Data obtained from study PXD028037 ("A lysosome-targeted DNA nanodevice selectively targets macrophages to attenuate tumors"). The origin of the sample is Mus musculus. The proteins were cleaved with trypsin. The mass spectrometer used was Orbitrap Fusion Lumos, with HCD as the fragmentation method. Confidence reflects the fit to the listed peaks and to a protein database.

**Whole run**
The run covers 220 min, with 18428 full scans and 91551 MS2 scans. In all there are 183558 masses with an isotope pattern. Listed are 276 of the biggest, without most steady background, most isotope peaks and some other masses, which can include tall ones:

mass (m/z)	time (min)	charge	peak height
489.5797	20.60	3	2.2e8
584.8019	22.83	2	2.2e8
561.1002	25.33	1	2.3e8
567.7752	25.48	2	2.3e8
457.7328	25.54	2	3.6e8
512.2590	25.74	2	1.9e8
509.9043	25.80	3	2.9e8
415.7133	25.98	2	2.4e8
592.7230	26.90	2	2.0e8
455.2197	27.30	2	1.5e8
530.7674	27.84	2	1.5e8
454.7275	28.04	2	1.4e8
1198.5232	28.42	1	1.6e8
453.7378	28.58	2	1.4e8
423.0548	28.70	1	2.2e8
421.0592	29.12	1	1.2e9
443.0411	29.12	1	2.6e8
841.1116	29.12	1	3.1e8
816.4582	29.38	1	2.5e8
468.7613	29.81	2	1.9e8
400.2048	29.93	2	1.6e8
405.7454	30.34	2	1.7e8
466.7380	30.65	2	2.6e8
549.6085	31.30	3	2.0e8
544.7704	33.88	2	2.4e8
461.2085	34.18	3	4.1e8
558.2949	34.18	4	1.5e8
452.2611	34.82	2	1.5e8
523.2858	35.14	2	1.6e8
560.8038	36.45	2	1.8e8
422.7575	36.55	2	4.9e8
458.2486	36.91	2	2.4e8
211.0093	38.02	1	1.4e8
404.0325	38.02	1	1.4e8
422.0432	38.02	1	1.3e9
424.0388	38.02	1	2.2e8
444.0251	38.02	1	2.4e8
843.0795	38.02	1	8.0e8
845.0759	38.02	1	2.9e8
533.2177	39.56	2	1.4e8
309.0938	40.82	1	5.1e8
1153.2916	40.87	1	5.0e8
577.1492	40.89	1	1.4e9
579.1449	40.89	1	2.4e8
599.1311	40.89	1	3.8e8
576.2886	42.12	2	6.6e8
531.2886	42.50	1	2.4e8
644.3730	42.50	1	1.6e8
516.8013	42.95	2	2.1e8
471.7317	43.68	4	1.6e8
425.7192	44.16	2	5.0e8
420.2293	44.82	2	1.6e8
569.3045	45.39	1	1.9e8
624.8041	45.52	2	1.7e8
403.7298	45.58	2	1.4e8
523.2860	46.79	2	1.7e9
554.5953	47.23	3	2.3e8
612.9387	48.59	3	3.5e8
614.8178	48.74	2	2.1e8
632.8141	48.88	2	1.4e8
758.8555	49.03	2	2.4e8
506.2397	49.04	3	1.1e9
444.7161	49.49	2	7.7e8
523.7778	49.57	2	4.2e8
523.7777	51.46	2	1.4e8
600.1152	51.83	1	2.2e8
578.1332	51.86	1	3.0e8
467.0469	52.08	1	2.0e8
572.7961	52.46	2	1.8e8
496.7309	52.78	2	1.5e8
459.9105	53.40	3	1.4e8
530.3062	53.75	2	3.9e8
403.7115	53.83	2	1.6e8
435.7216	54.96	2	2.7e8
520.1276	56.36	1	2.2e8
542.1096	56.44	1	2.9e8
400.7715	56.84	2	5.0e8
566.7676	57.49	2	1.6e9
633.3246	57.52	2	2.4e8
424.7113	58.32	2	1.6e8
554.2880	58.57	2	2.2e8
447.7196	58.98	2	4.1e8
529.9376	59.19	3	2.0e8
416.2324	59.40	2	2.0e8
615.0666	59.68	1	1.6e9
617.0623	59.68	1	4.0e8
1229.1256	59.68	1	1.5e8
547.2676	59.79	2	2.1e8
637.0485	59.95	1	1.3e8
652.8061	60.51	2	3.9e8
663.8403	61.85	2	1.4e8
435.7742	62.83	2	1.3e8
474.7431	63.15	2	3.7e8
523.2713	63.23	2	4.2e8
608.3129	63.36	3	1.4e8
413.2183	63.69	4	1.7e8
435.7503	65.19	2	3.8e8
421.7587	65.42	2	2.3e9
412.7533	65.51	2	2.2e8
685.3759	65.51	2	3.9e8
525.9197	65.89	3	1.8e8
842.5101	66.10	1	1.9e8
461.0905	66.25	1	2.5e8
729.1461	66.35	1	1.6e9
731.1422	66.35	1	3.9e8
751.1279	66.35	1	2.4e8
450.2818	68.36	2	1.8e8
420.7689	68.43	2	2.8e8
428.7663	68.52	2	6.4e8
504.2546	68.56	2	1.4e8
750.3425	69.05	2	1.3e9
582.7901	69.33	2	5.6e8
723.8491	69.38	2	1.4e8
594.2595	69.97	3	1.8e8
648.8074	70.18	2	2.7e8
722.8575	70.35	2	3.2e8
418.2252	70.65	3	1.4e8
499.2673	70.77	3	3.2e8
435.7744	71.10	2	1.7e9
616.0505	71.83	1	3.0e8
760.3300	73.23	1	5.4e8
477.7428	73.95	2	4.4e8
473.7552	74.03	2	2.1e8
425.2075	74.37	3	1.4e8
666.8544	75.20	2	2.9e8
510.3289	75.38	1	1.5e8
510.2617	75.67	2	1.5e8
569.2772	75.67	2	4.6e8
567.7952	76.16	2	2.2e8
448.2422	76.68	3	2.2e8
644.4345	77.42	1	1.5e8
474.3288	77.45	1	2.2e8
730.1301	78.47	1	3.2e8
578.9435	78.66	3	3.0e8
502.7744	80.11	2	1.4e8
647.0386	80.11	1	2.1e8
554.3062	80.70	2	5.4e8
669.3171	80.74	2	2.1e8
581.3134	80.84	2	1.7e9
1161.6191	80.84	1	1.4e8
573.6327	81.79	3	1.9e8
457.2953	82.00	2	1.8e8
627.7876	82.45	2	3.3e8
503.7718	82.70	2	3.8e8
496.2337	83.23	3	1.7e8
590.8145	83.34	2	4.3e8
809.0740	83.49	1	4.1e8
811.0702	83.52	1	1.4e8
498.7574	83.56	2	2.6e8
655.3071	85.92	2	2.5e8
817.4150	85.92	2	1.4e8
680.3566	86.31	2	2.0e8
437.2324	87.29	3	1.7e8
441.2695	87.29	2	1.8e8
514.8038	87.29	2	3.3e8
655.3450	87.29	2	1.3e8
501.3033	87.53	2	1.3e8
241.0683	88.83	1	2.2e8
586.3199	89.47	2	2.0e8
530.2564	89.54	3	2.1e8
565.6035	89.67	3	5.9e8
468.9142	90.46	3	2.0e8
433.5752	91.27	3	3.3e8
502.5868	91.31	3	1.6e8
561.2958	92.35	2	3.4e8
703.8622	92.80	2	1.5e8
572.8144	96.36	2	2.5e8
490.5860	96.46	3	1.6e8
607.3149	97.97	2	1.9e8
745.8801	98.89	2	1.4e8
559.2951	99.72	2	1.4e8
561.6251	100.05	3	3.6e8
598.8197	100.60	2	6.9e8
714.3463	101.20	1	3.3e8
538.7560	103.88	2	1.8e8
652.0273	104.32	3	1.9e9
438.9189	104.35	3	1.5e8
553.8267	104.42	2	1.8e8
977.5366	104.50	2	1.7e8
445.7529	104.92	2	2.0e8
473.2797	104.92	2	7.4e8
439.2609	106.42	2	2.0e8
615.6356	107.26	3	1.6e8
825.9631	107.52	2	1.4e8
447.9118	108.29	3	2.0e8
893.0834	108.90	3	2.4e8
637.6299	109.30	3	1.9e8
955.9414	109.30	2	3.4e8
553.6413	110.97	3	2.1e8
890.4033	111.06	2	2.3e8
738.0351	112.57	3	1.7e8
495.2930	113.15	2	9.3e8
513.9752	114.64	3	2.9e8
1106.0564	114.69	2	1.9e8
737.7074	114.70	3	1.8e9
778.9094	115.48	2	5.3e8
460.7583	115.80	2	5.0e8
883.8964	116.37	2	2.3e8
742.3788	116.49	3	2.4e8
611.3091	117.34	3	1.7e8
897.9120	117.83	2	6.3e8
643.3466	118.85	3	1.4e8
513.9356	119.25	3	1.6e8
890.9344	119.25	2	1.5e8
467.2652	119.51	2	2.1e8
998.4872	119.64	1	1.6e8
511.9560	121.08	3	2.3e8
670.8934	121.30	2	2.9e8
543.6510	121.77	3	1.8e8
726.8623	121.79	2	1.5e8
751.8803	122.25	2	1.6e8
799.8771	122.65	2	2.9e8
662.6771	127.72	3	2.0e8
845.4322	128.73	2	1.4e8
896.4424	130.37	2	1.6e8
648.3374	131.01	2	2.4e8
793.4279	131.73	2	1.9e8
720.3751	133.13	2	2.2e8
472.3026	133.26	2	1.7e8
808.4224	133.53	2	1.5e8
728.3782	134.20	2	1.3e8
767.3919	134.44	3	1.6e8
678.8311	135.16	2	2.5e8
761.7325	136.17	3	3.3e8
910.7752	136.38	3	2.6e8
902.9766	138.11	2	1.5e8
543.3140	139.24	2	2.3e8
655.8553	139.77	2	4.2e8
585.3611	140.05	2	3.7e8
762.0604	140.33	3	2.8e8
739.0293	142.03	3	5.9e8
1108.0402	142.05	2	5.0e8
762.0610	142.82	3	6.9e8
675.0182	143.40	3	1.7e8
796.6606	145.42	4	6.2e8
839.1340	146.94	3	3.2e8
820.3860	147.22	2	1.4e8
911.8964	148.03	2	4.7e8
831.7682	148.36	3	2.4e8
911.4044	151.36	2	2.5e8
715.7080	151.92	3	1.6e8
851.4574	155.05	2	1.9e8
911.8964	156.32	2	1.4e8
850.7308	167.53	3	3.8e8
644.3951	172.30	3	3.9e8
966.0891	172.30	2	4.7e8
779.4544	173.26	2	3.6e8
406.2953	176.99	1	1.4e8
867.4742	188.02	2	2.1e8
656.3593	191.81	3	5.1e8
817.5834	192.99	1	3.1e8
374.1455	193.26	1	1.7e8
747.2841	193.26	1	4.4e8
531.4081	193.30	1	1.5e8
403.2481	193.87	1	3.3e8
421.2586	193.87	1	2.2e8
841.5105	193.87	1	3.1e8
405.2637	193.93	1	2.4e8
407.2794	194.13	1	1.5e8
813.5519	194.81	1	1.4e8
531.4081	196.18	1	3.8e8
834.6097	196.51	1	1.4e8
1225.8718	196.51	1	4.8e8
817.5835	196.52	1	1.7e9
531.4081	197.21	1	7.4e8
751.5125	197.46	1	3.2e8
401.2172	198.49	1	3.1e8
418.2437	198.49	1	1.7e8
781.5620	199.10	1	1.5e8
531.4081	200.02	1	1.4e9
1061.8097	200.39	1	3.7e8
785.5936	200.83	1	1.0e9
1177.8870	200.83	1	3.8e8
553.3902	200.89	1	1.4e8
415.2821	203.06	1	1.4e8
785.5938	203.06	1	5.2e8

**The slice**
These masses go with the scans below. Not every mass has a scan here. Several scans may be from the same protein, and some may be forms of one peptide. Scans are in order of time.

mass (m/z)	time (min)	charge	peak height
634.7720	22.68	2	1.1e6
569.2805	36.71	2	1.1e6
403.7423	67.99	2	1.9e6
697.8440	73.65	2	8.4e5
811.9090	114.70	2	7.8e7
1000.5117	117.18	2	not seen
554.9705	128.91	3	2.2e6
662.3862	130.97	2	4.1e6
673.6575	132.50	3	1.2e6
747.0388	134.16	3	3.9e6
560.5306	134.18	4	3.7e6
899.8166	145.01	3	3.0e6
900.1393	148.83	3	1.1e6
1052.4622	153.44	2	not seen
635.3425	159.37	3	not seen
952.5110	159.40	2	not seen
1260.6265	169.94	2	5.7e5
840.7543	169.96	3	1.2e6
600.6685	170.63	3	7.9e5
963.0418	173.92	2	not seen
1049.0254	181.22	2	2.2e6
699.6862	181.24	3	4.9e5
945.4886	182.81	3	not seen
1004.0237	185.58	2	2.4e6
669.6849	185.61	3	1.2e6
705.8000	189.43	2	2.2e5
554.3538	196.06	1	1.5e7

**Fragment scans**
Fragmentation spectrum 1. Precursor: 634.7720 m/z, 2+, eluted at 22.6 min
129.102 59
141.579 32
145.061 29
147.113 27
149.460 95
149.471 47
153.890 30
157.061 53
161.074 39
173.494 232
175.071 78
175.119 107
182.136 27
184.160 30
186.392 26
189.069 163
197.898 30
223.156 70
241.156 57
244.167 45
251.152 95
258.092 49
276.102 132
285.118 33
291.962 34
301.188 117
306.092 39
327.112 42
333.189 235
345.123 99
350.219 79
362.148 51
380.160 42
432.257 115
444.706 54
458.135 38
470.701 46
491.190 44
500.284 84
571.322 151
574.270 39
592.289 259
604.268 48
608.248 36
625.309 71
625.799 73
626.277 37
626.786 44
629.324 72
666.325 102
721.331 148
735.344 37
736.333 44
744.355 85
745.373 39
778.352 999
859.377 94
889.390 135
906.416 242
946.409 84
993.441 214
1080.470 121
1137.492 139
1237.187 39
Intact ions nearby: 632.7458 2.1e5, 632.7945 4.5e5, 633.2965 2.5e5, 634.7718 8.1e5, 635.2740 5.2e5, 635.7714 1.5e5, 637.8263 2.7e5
Peptide candidates:
1) MGSSQGEC(cam)VGTR 0.99
Assignments: 145.061 = internal-GS, 157.061 = internal-SS-H2O, 161.074 = a2+, 175.071 = internal-SS, 175.119 = y1+, 189.069 = b2+, 258.092 = b3-H2O+, 276.102 = b3+, 333.189 = y3+, 345.123 = b4-H2O+, 432.257 = y4+, 444.706 = y8-H2O++, 491.190 = b5+, 592.289 = y5+, 721.331 = y6+, 778.352 = y7+, 889.390 = y8-NH3+, 906.416 = y8+, 993.441 = y9+, 1080.470 = y10+, 1137.492 = y11+

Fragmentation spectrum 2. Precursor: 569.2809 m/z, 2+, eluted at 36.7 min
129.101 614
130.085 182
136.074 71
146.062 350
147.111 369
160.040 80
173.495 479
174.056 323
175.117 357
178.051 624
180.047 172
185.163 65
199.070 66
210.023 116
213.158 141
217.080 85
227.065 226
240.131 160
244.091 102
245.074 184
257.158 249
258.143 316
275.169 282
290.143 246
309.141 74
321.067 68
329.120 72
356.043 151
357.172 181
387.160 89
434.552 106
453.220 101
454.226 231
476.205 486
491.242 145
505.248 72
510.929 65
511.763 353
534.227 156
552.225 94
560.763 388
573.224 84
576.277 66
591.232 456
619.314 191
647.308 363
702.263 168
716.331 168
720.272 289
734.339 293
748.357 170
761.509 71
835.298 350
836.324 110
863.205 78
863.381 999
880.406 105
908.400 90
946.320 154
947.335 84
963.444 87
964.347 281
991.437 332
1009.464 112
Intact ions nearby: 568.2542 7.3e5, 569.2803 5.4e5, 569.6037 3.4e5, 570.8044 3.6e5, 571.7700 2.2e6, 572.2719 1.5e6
Peptide candidates:
1) DRDFISEQK 0.99
Assignments: 129.101 = y1-H2O+, 130.085 = y1-NH3+, 147.111 = y1+, 257.158 = y2-H2O+, 258.143 = y2-NH3+, 275.169 = y2+, 387.160 = b3+, 491.242 = y4+, 511.763 = y8++, 534.227 = b4+, 560.763 = parent-NH3++, 619.314 = a5+, 647.308 = b5+, 716.331 = b6-H2O+, 734.339 = b6+, 863.381 = b7+, 963.444 = a8+, 991.437 = b8+

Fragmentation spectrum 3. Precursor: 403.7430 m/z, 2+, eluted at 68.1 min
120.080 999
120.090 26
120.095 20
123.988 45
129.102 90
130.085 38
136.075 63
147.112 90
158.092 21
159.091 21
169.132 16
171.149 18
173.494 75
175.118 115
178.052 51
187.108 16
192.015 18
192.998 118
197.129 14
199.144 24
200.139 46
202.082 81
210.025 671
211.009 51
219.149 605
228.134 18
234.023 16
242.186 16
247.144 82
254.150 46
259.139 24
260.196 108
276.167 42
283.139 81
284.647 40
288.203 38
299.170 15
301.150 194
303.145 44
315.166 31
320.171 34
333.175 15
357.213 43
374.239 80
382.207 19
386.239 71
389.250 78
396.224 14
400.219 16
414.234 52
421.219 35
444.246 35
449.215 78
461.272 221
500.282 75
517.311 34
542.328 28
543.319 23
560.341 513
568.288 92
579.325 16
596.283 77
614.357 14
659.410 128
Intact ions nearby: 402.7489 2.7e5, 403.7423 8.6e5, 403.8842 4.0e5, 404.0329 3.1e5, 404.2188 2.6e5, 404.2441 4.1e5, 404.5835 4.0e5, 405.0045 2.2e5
Peptide candidates:
1) FVVSNLK 0.99
Assignments: 120.080 = Imm-F, 129.102 = y1-H2O+, 130.085 = y1-NH3+, 147.112 = y1+, 171.149 = internal-VV-CO, 187.108 = internal-VS, 199.144 = internal-VV, 200.139 = internal-NL-CO, 202.082 = internal-SN, 219.149 = a2+, 228.134 = internal-NL, 242.186 = y2-H2O+, 247.144 = b2+, 260.196 = y2+, 283.139 = internal-VSN-H2O, 301.150 = internal-VSN, 315.166 = internal-SNL, 357.213 = y3-NH3+, 374.239 = y3+, 400.219 = internal-VVSN, 414.234 = internal-VSNL, 444.246 = y4-NH3+, 461.272 = y4+, 542.328 = y5-H2O+, 543.319 = y5-NH3+, 560.341 = y5+, 659.410 = y6+

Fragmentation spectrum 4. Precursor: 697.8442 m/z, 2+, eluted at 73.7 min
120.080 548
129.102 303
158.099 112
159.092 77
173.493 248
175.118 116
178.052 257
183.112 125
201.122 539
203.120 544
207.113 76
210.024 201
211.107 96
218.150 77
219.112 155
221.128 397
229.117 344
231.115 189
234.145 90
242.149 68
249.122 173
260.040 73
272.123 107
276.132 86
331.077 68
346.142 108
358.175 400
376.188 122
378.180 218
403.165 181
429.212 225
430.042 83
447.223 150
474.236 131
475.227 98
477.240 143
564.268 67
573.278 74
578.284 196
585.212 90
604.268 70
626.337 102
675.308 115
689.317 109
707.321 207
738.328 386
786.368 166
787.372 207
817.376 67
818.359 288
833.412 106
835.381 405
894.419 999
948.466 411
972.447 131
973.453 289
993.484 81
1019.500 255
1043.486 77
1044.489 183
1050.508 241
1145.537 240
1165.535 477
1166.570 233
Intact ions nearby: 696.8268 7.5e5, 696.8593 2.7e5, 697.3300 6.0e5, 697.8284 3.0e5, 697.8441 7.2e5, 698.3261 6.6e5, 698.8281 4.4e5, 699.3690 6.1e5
Peptide candidates:
1) EVFAIQETNEKS 0.99
Assignments: 120.080 = Imm-F, 201.122 = a2+, 211.107 = b2-H2O+, 229.117 = b2+, 234.145 = y2+, 358.175 = b3-H2O+, 376.188 = b3+, 429.212 = b4-H2O+, 447.223 = b4+, 578.284 = y5+, 707.321 = y6+, 817.376 = y7-H2O+, 818.359 = y7-NH3+, 835.381 = y7+, 948.466 = y8+, 1019.500 = y9+, 1166.570 = y10+
Probable second peptide in the scan: TFTAWC(cam)NSHLR/2 at m/z 696.83, with 175.118 = y1+, 249.122 = b2+, 626.337 = y5+, 786.368 = y6+, 972.447 = y7+, 1043.486 = y8+

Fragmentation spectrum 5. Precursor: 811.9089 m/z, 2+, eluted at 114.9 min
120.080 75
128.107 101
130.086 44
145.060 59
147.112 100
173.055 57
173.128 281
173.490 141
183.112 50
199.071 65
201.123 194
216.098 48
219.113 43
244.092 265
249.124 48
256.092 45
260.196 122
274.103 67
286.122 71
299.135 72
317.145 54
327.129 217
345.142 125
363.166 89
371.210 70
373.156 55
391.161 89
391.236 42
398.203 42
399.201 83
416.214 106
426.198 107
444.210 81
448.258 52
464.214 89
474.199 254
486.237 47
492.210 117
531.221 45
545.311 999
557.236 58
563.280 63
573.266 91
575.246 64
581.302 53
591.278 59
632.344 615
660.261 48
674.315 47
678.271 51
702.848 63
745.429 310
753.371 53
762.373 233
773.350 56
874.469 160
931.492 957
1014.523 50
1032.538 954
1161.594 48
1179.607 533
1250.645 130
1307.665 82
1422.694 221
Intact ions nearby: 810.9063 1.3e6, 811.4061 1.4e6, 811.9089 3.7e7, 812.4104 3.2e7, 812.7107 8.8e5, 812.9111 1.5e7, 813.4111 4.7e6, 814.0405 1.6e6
Peptide candidates:
1) ESVQFAQSNLTKDR 0.60
2) none of these 0.40
Assignments: 120.080 = Imm-F, 199.071 = b2-H2O+, 416.214 = a4+, 426.198 = b4-H2O+, 444.210 = b4+, 563.280 = a5+, 573.266 = b5-H2O+, 581.302 = y10-H2O++, 591.278 = b5+, 773.350 = b7-NH3+, 1014.523 = y9-H2O+, 1032.538 = y9+, 1161.594 = y10-H2O+, 1179.607 = y10+, 1307.665 = y11+

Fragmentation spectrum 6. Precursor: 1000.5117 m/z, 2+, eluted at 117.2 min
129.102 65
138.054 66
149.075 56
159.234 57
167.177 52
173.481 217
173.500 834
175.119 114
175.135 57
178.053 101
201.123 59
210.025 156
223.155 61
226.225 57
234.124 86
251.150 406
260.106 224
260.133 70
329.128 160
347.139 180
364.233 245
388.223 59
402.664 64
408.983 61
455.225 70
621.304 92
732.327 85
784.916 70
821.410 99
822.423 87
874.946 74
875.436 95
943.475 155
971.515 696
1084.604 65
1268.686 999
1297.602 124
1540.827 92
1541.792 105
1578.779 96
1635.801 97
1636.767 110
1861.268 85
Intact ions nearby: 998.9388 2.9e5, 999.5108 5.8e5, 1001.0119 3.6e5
Peptide candidates:
1) MQSLGSQPSLPESEILQR 0.90
Assignments: 175.119 = y1+, 260.106 = b2+, 329.128 = b3-H2O+, 347.139 = b3+, 732.327 = b7+, 971.515 = y8+, 1084.604 = y9+, 1268.686 = y11+

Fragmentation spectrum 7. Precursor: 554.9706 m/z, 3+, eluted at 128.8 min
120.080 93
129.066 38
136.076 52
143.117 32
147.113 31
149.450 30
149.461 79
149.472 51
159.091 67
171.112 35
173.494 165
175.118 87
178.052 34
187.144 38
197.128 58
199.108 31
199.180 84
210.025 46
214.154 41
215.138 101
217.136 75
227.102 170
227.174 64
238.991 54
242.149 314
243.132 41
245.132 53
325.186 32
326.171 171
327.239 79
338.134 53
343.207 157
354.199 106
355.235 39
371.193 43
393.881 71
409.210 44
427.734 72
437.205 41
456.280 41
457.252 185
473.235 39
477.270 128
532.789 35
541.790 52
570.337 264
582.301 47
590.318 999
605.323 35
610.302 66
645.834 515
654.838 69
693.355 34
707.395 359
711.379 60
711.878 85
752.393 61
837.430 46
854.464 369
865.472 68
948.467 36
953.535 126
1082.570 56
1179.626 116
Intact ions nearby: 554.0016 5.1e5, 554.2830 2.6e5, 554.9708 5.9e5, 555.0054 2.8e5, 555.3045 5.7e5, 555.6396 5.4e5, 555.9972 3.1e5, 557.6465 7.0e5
Peptide candidates:
1) AGLLEPEVFHLNPAR 0.99
Assignments: 120.080 = Imm-F, 129.066 = b2+, 143.117 = internal-GL-CO, 171.112 = internal-GL, 175.118 = y1+, 199.108 = internal-EP-CO, 199.180 = internal-LL-CO, 214.154 = a3+, 215.138 = internal-LE-CO, 227.102 = internal-EP, 227.174 = internal-LL, 242.149 = b3+, 243.132 = internal-LE, 325.186 = internal-LNP, 326.171 = internal-PEV, 327.239 = a4+, 343.207 = y3+, 354.199 = y6++, 355.235 = b4+, 427.734 = y7++, 457.252 = y4+, 477.270 = y8++, 532.789 = y9-H2O++, 541.790 = y9++, 570.337 = y5+, 590.318 = y10++, 610.302 = internal-PEVFH, 645.834 = y11-H2O++, 654.838 = y11++, 707.395 = y6+, 711.379 = y12++, 711.878 = y12++ M+1, 837.430 = y7-NH3+, 854.464 = y7+, 953.535 = y8+, 1082.570 = y9+, 1179.626 = y10+

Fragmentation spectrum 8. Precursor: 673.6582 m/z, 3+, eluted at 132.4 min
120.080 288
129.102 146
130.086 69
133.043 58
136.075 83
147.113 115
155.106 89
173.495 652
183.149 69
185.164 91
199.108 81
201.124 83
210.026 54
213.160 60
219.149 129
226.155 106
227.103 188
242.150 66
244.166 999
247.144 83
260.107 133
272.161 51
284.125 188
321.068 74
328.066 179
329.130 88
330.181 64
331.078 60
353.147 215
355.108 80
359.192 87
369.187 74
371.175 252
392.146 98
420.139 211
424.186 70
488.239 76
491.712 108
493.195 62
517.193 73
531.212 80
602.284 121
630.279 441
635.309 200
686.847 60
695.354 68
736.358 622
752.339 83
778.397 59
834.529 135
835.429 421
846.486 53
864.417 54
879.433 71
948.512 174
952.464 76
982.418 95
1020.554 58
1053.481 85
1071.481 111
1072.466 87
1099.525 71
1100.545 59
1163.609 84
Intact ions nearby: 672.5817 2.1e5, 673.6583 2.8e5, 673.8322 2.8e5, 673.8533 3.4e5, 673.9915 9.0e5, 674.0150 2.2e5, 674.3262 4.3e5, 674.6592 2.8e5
Peptide candidates:
1) VC(cam)C(cam)PLPEGSALVTFEDPK 0.99
Assignments: 120.080 = Imm-F, 129.102 = y1-H2O+, 130.086 = y1-NH3+, 133.043 = Imm-C(cam), 147.113 = y1+, 199.108 = internal-PE-CO, 201.124 = internal-VT, 213.160 = internal-LV, 226.155 = y2-H2O+, 227.103 = internal-PE, 244.166 = y2+, 260.107 = b2+, 272.161 = internal-SAL, 284.125 = internal-PEG, 359.192 = y3+, 371.175 = internal-C(cam)PL, 392.146 = a3+, 420.139 = b3+, 488.239 = y4+, 493.195 = internal-TFED, 517.193 = b4+, 531.212 = internal-C(cam)C(cam)PL, 602.284 = a5+, 630.279 = b5+, 635.309 = y5+, 686.847 = y13-NH3++, 695.354 = y13++, 736.358 = y6+, 835.429 = y7+, 948.512 = y8+, 982.418 = b9-H2O+, 1071.481 = b10+, 1163.609 = y11+

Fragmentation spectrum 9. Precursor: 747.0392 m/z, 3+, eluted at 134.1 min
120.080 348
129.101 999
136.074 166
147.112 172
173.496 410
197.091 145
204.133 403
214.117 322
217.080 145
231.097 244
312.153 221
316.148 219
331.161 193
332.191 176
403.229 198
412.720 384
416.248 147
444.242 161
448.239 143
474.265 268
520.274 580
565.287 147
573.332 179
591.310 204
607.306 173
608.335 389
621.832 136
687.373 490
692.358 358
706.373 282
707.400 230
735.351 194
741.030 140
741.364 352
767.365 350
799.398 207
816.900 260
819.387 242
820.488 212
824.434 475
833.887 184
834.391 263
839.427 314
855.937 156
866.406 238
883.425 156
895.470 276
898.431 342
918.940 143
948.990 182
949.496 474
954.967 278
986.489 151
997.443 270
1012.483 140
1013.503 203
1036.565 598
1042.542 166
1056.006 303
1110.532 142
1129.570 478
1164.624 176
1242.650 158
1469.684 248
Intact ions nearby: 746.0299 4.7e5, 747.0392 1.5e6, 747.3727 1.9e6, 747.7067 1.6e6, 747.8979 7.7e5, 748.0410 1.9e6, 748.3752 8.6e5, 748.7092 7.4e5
Peptide candidates:
1) KSDIYVC(cam)MISFAHNVAAQGK 0.99
Assignments: 120.080 = Imm-F, 129.101 = y1-H2O+, 136.074 = Imm-Y, 147.112 = y1+, 204.133 = y2+, 214.117 = internal-NV, 316.148 = internal-SDI, 331.161 = b3+, 332.191 = y3+, 403.229 = y4+, 412.720 = y8++, 416.248 = a4+, 444.242 = b4+, 448.239 = y9++, 474.265 = y5+, 565.287 = y11++, 573.332 = y6+, 607.306 = b5+, 621.832 = y12++, 687.373 = y7+, 706.373 = b6+, 741.030 = parent-H2O+++, 741.364 = parent-NH3+++, 767.365 = y14++, 816.900 = y15++, 824.434 = y8+, 833.887 = b14++, 834.391 = b14++ M+1, 866.406 = b7+, 883.425 = b15++, 895.470 = y9+, 898.431 = y16++, 918.940 = b16++, 954.967 = y17++, 997.443 = b8+, 1012.483 = y18++, 1042.542 = y10+, 1056.006 = y19++, 1110.532 = b9+, 1129.570 = y11+, 1242.650 = y12+

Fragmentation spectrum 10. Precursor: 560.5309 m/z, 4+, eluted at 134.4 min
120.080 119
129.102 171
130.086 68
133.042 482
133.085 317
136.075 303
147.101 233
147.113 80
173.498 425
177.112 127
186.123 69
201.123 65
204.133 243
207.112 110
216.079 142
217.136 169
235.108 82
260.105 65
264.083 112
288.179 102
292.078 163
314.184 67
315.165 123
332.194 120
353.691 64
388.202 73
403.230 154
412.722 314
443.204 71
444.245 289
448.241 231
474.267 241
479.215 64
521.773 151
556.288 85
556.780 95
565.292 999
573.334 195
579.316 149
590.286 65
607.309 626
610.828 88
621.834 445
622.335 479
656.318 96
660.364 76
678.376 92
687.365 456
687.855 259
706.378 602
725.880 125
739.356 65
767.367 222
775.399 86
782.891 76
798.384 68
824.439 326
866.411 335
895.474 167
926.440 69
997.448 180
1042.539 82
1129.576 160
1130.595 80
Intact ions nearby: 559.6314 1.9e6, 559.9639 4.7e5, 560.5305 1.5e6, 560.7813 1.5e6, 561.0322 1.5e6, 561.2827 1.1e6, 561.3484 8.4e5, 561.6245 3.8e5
Same neutral mass as scan 9, at another charge and at about the same time. Recurring here: scan 9's y8++, y9+, y9++, y10+, y11+, y11++, y12++ and y14++.
Peptide candidates:
1) KSDIYVC(cam)MISFAHNVAAQGK 0.99
Assignments: 120.080 = Imm-F, 129.102 = y1-H2O+, 130.086 = y1-NH3+, 133.042 = Imm-C(cam), 136.075 = Imm-Y, 147.113 = y1+, 186.123 = y2-H2O+, 201.123 = internal-IS, 204.133 = y2+, 207.112 = internal-SF-CO, 235.108 = internal-SF, 260.105 = internal-VC(cam), 264.083 = internal-C(cam)M-CO, 292.078 = internal-C(cam)M, 314.184 = y3-H2O+, 315.165 = y3-NH3+, 332.194 = y3+, 353.691 = b6++, 403.230 = y4+, 412.722 = y8++, 443.204 = internal-SFAH, 444.245 = b4+, 448.241 = y9++, 474.267 = y5+, 479.215 = internal-SDIY, 521.773 = y10++, 556.288 = y11-H2O++, 556.780 = y11-NH3++, 565.292 = y11++, 573.334 = y6+, 579.316 = a5+, 590.286 = b5-NH3+, 607.309 = b5+, 621.834 = y12++, 622.335 = y12++ M+1, 706.378 = b6+, 767.367 = y14++, 824.439 = y8+, 866.411 = b7+, 895.474 = y9+, 997.448 = b8+, 1042.539 = y10+, 1129.576 = y11+

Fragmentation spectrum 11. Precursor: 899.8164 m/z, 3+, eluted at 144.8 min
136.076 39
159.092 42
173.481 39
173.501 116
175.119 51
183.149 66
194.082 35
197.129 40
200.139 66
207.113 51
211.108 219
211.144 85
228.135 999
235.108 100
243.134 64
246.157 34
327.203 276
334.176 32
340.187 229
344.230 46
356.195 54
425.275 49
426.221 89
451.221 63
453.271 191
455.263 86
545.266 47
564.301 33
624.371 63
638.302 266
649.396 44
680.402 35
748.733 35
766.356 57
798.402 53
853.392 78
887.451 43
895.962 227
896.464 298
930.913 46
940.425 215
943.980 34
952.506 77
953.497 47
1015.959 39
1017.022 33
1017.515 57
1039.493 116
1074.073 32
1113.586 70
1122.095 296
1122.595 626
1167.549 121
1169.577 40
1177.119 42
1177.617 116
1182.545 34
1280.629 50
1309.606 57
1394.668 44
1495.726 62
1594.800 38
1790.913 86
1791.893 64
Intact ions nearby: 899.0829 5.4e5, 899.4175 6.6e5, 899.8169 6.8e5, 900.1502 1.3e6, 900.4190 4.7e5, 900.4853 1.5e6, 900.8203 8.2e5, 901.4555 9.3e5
Peptide candidates:
1) VQVQPLELPVVTNIQVSSQPDNHR 0.99
Assignments: 175.119 = y1+, 183.149 = internal-PL-CO, 197.129 = internal-PV, 200.139 = a2+, 211.108 = b2-NH3+, 211.144 = internal-PL, 228.135 = b2+, 243.134 = internal-LE, 327.203 = b3+, 340.187 = internal-PLE, 356.195 = internal-QVQ, 426.221 = y3+, 453.271 = internal-PLEL, 455.263 = b4+, 624.371 = internal-PVVTNI, 638.302 = y5+, 649.396 = internal-PLELPV, 766.356 = y6+, 853.392 = y7+, 887.451 = y16-NH3++, 895.962 = y16++, 896.464 = y16++ M+1, 940.425 = y8+, 952.506 = y17++, 1017.022 = y18++, 1017.515 = y18++ M+1, 1039.493 = y9+, 1113.586 = y20-NH3++, 1122.095 = y20++, 1122.595 = y20++ M+1, 1167.549 = y10+, 1177.119 = y21-H2O++, 1177.617 = y21-NH3++, 1280.629 = y11+, 1394.668 = y12+, 1495.726 = y13+, 1594.800 = y14+, 1790.913 = y16+

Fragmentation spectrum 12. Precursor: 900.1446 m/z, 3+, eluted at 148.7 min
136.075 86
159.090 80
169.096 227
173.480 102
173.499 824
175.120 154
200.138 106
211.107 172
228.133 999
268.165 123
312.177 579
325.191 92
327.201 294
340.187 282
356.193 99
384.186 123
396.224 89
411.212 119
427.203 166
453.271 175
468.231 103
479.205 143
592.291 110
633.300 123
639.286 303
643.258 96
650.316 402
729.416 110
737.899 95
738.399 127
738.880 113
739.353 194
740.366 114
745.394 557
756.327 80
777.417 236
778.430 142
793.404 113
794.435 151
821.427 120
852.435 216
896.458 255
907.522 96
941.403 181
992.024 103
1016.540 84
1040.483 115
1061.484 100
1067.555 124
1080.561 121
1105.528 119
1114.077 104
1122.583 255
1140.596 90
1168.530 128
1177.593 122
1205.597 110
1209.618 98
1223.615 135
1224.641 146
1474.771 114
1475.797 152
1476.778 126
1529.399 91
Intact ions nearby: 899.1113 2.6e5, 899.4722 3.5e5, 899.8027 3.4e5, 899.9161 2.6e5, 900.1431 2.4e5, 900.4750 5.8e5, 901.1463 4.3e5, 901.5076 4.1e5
Compared with scan 11, this peptide measures about 0.98 Da heavier. Shared peaks include that scan's b2+, b3+ and y1+. Shifted by that mass: scan 11's y3+ to 427.203, y5+ to 639.286, y8+ to 941.403, y9+ to 1040.483, y10+ to 1168.530.
Peptide candidates:
1) VQVQPLELPVVTNIQVSSQPDN(deam)HR 0.99
Assignments: 175.120 = y1+, 200.138 = a2+, 211.107 = b2-NH3+, 228.133 = b2+, 312.177 = y2+, 327.201 = b3+, 340.187 = internal-PLE, 356.193 = internal-QVQ, 427.203 = y3+, 453.271 = internal-PLEL, 639.286 = y5+, 777.417 = b7-NH3+, 794.435 = b7+, 896.458 = y16++, 907.522 = b8+, 941.403 = y8+, 1040.483 = y9+, 1114.077 = y20-NH3++, 1122.583 = y20++, 1168.530 = y10+, 1177.593 = y21-H2O++

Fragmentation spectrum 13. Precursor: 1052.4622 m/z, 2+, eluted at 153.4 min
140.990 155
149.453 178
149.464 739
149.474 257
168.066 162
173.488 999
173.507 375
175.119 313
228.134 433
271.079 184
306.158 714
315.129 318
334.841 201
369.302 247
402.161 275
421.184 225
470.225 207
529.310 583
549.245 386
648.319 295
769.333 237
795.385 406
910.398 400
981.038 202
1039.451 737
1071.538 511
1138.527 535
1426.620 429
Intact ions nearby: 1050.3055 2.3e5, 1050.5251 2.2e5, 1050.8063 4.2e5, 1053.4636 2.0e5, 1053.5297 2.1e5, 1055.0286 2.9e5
Peptide candidates:
1) LSDQAYC(cam)QVEDFVQDMR 0.99
Assignments: 175.119 = y1+, 228.134 = internal-QV, 306.158 = y2+, 315.129 = internal-DQA, 402.161 = internal-SDQA, 421.184 = y3+, 549.245 = y4+, 648.319 = y5+, 795.385 = y6+, 910.398 = y7+, 1039.451 = y8+, 1138.527 = y9+, 1426.620 = y11+

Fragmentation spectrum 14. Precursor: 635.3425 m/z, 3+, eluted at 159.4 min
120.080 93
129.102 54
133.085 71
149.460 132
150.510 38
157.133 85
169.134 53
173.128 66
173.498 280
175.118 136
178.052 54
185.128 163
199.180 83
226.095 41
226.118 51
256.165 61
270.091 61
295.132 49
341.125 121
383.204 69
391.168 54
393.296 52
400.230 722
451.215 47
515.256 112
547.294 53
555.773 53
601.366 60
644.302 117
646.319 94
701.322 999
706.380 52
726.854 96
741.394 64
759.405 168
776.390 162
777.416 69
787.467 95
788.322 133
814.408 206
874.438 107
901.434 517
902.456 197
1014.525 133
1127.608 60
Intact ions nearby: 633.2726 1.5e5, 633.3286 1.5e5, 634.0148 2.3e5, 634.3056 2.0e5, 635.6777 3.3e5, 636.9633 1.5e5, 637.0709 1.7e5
Peptide candidates:
1) LAAAYSSILLSLGEDPQR 0.99
Assignments: 157.133 = a2+, 175.118 = y1+, 185.128 = b2+, 226.118 = internal-PQ, 256.165 = b3+, 383.204 = y3-NH3+, 400.230 = y3+, 451.215 = y8++, 515.256 = y4+, 644.302 = y5+, 646.319 = b7-H2O+, 701.322 = y6+, 759.405 = b8-H2O+, 777.416 = b8+, 814.408 = y7+, 901.434 = y8+, 1014.525 = y9+, 1127.608 = y10+

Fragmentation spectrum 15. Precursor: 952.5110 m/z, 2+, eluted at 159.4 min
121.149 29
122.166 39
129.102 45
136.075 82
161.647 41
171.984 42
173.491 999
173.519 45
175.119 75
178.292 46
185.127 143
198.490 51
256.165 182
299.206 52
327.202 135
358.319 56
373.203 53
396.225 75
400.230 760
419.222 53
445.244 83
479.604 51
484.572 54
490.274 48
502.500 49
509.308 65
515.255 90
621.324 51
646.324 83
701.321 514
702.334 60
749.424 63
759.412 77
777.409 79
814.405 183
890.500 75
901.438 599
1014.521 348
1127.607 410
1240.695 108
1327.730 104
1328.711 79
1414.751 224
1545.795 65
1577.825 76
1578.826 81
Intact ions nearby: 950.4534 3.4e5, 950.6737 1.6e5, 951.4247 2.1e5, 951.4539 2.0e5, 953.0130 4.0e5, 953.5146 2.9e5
The same neutral mass as scan 14, at another charge and at about the same time. Shared peaks include scan 14's y1+, y3+, y4+, y6+, y7+, y8+, y9+ and y10+.
Peptide candidates:
1) LAAAYSSILLSLGEDPQR 0.99
Assignments: 136.075 = Imm-Y, 175.119 = y1+, 185.127 = b2+, 256.165 = b3+, 299.206 = a4+, 327.202 = b4+, 400.230 = y3+, 515.255 = y4+, 646.324 = b7-H2O+, 701.321 = y6+, 749.424 = a8+, 759.412 = b8-H2O+, 777.409 = b8+, 814.405 = y7+, 890.500 = b9+, 901.438 = y8+, 1014.521 = y9+, 1127.607 = y10+, 1240.695 = y11+, 1327.730 = y12+, 1414.751 = y13+, 1577.825 = y14+, 1578.826 = y14+ M+1

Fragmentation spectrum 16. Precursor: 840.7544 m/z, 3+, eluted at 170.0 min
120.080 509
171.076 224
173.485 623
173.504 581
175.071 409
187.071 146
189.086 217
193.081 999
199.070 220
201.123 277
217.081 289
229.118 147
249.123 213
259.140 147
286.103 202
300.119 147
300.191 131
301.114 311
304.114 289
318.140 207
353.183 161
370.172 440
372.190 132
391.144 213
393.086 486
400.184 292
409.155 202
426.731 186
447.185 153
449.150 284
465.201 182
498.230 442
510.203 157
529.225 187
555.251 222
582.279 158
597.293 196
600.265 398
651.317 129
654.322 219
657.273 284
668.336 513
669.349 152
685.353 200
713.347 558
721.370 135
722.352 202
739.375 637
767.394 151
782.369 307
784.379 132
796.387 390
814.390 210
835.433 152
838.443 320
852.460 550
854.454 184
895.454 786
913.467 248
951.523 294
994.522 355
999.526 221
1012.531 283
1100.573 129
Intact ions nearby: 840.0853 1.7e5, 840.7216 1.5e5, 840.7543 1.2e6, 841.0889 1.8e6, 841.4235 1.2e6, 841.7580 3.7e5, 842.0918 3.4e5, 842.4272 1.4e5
Peptide candidates:
1) GGGEVEALTVVPSGQQGLAIFTSESS 0.90
Assignments: 120.080 = Imm-F, 175.071 = y2-H2O+, 193.081 = y2+, 300.191 = internal-TVV, 301.114 = b4+, 304.114 = y3-H2O+, 370.172 = internal-PSGQ, 372.190 = a5+, 391.144 = y4-H2O+, 400.184 = b5+, 409.155 = y4+, 465.201 = internal-FTSE, 498.230 = internal-PSGQQ, 510.203 = y5+, 529.225 = b6+, 555.251 = internal-PSGQQG, 600.265 = b7+, 657.273 = y6+, 685.353 = a8+, 713.347 = b8+, 796.387 = b9-H2O+, 814.390 = b9+, 895.454 = b10-H2O+, 913.467 = b10+, 994.522 = b11-H2O+, 1012.531 = b11+

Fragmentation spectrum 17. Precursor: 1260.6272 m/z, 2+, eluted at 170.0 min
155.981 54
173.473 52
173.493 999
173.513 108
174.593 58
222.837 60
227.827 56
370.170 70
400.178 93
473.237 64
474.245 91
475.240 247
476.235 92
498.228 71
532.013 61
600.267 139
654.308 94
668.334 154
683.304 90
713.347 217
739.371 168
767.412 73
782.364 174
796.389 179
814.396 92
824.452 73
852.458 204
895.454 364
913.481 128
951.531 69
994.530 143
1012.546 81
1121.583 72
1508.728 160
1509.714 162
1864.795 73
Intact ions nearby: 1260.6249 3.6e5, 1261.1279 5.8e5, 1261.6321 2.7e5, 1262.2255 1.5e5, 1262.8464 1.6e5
The same neutral mass as scan 16, at another charge and at about the same time. Recurring here: that scan's b5+, b7+, b8+, b9+, b10+ and b11+.
Peptide candidates:
1) GGGEVEALTVVPSGQQGLAIFTSESS 0.60
2) none of these 0.40
Assignments: 400.178 = b5+, 600.267 = b7+, 713.347 = b8+, 796.389 = b9-H2O+, 814.396 = b9+, 895.454 = b10-H2O+, 913.481 = b10+, 994.530 = b11-H2O+, 1012.546 = b11+, 1508.728 = y15+

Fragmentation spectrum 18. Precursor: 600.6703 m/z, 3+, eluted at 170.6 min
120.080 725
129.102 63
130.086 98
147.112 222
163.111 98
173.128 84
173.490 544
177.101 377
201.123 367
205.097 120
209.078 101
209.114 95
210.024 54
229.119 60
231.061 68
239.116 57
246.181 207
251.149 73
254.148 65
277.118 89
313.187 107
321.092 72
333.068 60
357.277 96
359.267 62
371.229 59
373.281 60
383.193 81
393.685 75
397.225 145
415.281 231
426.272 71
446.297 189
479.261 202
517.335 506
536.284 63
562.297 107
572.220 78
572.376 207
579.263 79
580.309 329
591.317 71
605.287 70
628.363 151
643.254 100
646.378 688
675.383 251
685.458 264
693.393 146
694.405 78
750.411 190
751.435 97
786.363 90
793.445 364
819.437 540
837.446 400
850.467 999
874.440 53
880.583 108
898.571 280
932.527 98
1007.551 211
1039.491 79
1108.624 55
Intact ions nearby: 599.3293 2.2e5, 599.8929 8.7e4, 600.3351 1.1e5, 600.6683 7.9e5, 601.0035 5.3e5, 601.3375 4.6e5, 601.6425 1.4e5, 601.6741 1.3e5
Peptide candidates:
1) DIIHTIGSLGFEASLVK 0.99
Assignments: 120.080 = Imm-F, 129.102 = y1-H2O+, 130.086 = y1-NH3+, 147.112 = y1+, 177.101 = internal-GF-CO, 201.123 = a2+, 205.097 = internal-GF, 229.119 = b2+, 239.116 = internal-HT, 246.181 = y2+, 251.149 = internal-IH, 277.118 = internal-FE, 359.267 = y3+, 371.229 = internal-IGSL, 397.225 = y7++, 446.297 = y4+, 479.261 = b4+, 517.335 = y5+, 562.297 = b5-H2O+, 580.309 = b5+, 628.363 = y6-H2O+, 646.378 = y6+, 675.383 = b6-H2O+, 693.393 = b6+, 750.411 = b7+, 793.445 = y7+, 819.437 = b8-H2O+, 837.446 = b8+, 850.467 = y8+, 932.527 = b9-H2O+, 1007.551 = b10+

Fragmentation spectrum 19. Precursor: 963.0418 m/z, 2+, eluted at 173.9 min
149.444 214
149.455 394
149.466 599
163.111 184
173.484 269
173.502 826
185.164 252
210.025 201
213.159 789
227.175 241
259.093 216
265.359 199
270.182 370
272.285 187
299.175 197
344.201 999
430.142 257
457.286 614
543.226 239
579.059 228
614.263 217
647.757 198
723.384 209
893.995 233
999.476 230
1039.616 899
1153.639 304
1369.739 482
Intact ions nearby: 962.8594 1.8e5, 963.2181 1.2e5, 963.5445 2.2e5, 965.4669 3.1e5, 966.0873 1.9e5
Peptide candidates:
1) IVMLVSENPLLADAAALGK 0.90
Assignments: 185.164 = a2+, 213.159 = b2+, 227.175 = internal-LL, 344.201 = b3+, 457.286 = b4+, 1039.616 = y11+, 1153.639 = y12+, 1369.739 = y14+

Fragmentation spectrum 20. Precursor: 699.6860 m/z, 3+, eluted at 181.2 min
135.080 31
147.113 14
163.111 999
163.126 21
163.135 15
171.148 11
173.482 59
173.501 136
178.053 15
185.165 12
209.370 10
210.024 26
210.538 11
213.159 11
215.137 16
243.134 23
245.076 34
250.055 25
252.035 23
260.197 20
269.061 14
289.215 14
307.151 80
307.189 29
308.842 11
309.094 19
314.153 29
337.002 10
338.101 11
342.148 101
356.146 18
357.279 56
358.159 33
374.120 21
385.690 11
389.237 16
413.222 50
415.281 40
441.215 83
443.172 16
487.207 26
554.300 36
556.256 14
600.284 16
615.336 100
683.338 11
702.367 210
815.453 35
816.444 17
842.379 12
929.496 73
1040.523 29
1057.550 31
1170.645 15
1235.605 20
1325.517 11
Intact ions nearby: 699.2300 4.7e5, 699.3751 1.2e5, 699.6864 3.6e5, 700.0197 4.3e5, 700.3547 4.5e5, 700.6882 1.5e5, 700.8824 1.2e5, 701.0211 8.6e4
Peptide candidates:
1) (pyro)-QMVVLEDELQNISPEELK 0.99
Assignments: 147.113 = y1+, 260.197 = y2+, 314.153 = a3+, 342.148 = b3+, 356.146 = internal-PEE, 358.159 = internal-LED, 374.120 = internal-EDE, 389.237 = y3+, 413.222 = a4+, 441.215 = b4+, 554.300 = b5+, 615.336 = y5+, 683.338 = b6+, 702.367 = y6+, 815.453 = y7+, 929.496 = y8+, 1040.523 = y9-NH3+, 1057.550 = y9+, 1170.645 = y10+

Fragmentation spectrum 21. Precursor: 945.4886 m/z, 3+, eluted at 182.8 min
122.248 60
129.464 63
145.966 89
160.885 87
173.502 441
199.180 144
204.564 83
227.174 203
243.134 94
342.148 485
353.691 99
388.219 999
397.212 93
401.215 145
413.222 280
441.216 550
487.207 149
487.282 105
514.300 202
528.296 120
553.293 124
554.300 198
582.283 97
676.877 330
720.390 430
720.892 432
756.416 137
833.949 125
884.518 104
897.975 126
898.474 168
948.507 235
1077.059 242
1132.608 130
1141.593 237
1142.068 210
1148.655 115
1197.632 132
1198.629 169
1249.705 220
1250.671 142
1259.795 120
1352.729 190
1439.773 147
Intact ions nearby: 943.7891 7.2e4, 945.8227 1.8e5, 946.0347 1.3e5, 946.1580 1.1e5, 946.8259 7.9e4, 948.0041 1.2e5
Compared with scan 20, this peptide measures about 737.41 Da heavier. The peaks in common include scan 20's b3+, b4+ and b5+. Shifted by that mass: scan 20's y1+ to 884.518 (y7+ here), y5+ to 1352.729 (y11+ here), y6+ to 1439.773 (y12+ here).
Peptide candidates:
1) (pyro)-QMVVLEDELQNISPEELKLELPER 0.90
Assignments: 342.148 = b3+, 401.215 = y3+, 413.222 = a4+, 441.216 = b4+, 487.207 = internal-LEDE, 514.300 = y4+, 554.300 = b5+, 676.877 = y11++, 720.390 = y12++, 720.892 = y12++ M+1, 756.416 = y6+, 833.949 = y14++, 884.518 = y7+, 897.975 = y15++, 898.474 = y15++ M+1, 1197.632 = y20++, 1352.729 = y11+, 1439.773 = y12+

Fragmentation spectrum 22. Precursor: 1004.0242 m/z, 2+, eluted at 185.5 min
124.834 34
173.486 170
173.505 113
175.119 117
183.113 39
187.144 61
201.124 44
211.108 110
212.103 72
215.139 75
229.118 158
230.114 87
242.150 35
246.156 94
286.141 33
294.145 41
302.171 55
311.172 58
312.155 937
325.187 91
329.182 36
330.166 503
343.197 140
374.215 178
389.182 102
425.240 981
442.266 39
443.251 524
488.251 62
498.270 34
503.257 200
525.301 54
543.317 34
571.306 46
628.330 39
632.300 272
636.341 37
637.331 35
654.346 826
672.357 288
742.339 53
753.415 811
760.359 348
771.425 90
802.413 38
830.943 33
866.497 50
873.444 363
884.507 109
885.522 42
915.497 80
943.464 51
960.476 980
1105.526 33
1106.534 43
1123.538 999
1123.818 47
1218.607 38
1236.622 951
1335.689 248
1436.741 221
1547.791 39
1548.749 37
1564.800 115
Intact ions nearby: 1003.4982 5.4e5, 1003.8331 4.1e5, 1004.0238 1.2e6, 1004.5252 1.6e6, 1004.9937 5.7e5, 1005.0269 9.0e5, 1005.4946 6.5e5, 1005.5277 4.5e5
Peptide candidates:
1) (ac)-SVTLQTVLYSLQEEQAR 0.99
Assignments: 175.119 = y1+, 187.144 = internal-TL-CO, 201.124 = a2+, 211.108 = b2-H2O+, 212.103 = internal-QT-H2O, 215.139 = internal-TL, 229.118 = b2+, 230.114 = internal-QT, 242.150 = internal-LQ, 246.156 = y2+, 302.171 = a3+, 311.172 = internal-QTV-H2O, 312.155 = b3-H2O+, 325.187 = internal-TLQ-H2O, 329.182 = internal-QTV, 330.166 = b3+, 343.197 = internal-TLQ, 374.215 = y3+, 425.240 = b4-H2O+, 442.266 = internal-VTLQ, 443.251 = b4+, 503.257 = y4+, 543.317 = a5+, 571.306 = b5+, 632.300 = y5+, 654.346 = b6-H2O+, 672.357 = b6+, 753.415 = b7-H2O+, 760.359 = y6+, 771.425 = b7+, 866.497 = b8-H2O+, 873.444 = y7+, 884.507 = b8+, 960.476 = y8+, 1105.526 = y9-H2O+, 1106.534 = y9-H2O+ M+1, 1123.538 = y9+, 1218.607 = y10-H2O+, 1236.622 = y10+, 1335.689 = y11+, 1436.741 = y12+, 1564.800 = y13+

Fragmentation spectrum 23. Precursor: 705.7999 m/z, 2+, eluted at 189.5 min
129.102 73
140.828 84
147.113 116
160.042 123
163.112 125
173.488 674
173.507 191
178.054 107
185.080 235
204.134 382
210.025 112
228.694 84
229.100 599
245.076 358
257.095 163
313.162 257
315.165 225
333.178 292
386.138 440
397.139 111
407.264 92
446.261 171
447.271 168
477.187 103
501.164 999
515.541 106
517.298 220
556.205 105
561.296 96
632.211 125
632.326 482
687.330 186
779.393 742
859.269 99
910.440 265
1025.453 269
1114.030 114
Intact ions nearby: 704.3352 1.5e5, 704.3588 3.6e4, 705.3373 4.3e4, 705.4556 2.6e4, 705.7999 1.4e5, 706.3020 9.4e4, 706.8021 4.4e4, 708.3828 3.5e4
Peptide candidates:
1) C(pyrocam)LEDMFDALEGK 0.75
2) none of these 0.25
Assignments: 129.102 = y1-H2O+, 147.113 = y1+, 204.134 = y2+, 229.100 = a2+, 245.076 = internal-ED, 257.095 = b2+, 315.165 = y3-H2O+, 333.178 = y3+, 386.138 = b3+, 446.261 = y4+, 501.164 = b4+, 517.298 = y5+, 632.211 = b5+, 632.326 = y6+, 779.393 = y7+, 910.440 = y8+, 1025.453 = y9+

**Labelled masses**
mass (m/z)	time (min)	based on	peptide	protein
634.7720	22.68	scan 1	MGSSQGEC(cam)VGTR	Sp140
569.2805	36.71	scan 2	DRDFISEQK	Sp140
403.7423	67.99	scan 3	FVVSNLK	Ifi35
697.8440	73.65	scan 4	EVFAIQETNEKS	Sp140
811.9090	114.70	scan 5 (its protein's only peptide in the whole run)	ESVQFAQSNLTKDR (uncertain)	Kcnq5, if the peptide is right (rests on one peptide)
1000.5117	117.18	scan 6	MQSLGSQPSLPESEILQR	Sp140
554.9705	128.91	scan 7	AGLLEPEVFHLNPAR	Cpt2
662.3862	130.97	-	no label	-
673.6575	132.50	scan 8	VC(cam)C(cam)PLPEGSALVTFEDPK	Ifi35
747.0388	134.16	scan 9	KSDIYVC(cam)MISFAHNVAAQGK	Gdi2
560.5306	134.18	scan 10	KSDIYVC(cam)MISFAHNVAAQGK	Gdi2
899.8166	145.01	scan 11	VQVQPLELPVVTNIQVSSQPDNHR	Ifi35
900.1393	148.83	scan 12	VQVQPLELPVVTNIQVSSQPDN(deam)HR	Ifi35
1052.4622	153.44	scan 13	LSDQAYC(cam)QVEDFVQDMR	Sp140
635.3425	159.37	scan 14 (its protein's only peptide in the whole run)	LAAAYSSILLSLGEDPQR	Gch1 (rests on one peptide)
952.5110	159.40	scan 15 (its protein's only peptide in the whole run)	LAAAYSSILLSLGEDPQR	Gch1 (rests on one peptide)
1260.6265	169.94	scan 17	GGGEVEALTVVPSGQQGLAIFTSESS (uncertain)	Ifi35, if the peptide is right
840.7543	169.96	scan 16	GGGEVEALTVVPSGQQGLAIFTSESS	Ifi35
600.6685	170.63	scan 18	DIIHTIGSLGFEASLVK	Atp7a
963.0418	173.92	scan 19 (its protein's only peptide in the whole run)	IVMLVSENPLLADAAALGK	Ankmy2 (rests on one peptide)
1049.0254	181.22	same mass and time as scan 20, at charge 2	(pyro)-QMVVLEDELQNISPEELK	Gmfg
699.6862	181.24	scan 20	(pyro)-QMVVLEDELQNISPEELK	Gmfg
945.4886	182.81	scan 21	(pyro)-QMVVLEDELQNISPEELKLELPER	Gmfg
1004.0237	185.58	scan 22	(ac)-SVTLQTVLYSLQEEQAR	Ifi35
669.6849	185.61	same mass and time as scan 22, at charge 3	(ac)-SVTLQTVLYSLQEEQAR	Ifi35
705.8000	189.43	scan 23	C(pyrocam)LEDMFDALEGK (uncertain)	Cpt2, if the peptide is right
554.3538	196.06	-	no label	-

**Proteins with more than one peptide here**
- Scans 1, 2, 4, 6 and 13: 5 peptides of Sp140 nuclear body protein (Sp140, Q6NSQ5). These scans cover residues 55-63, 196-207, 403-420, 475-491 and 523-534 of its 534 residues.
- Scans 3, 8, 11, 12, 16 and 22: 5 peptides of Interferon-induced 35 kDa protein homolog (Ifi35, Q9D8C4). These scans cover residues 2-18, 65-89, 111-134 and 261-286 of its 286 residues. Scan 17 may belong here too.
- Scans 20 and 21: 2 peptides of Glia maturation factor gamma (Gmfg, Q9ERL7). These scans cover residues 41-64 of its 142 residues.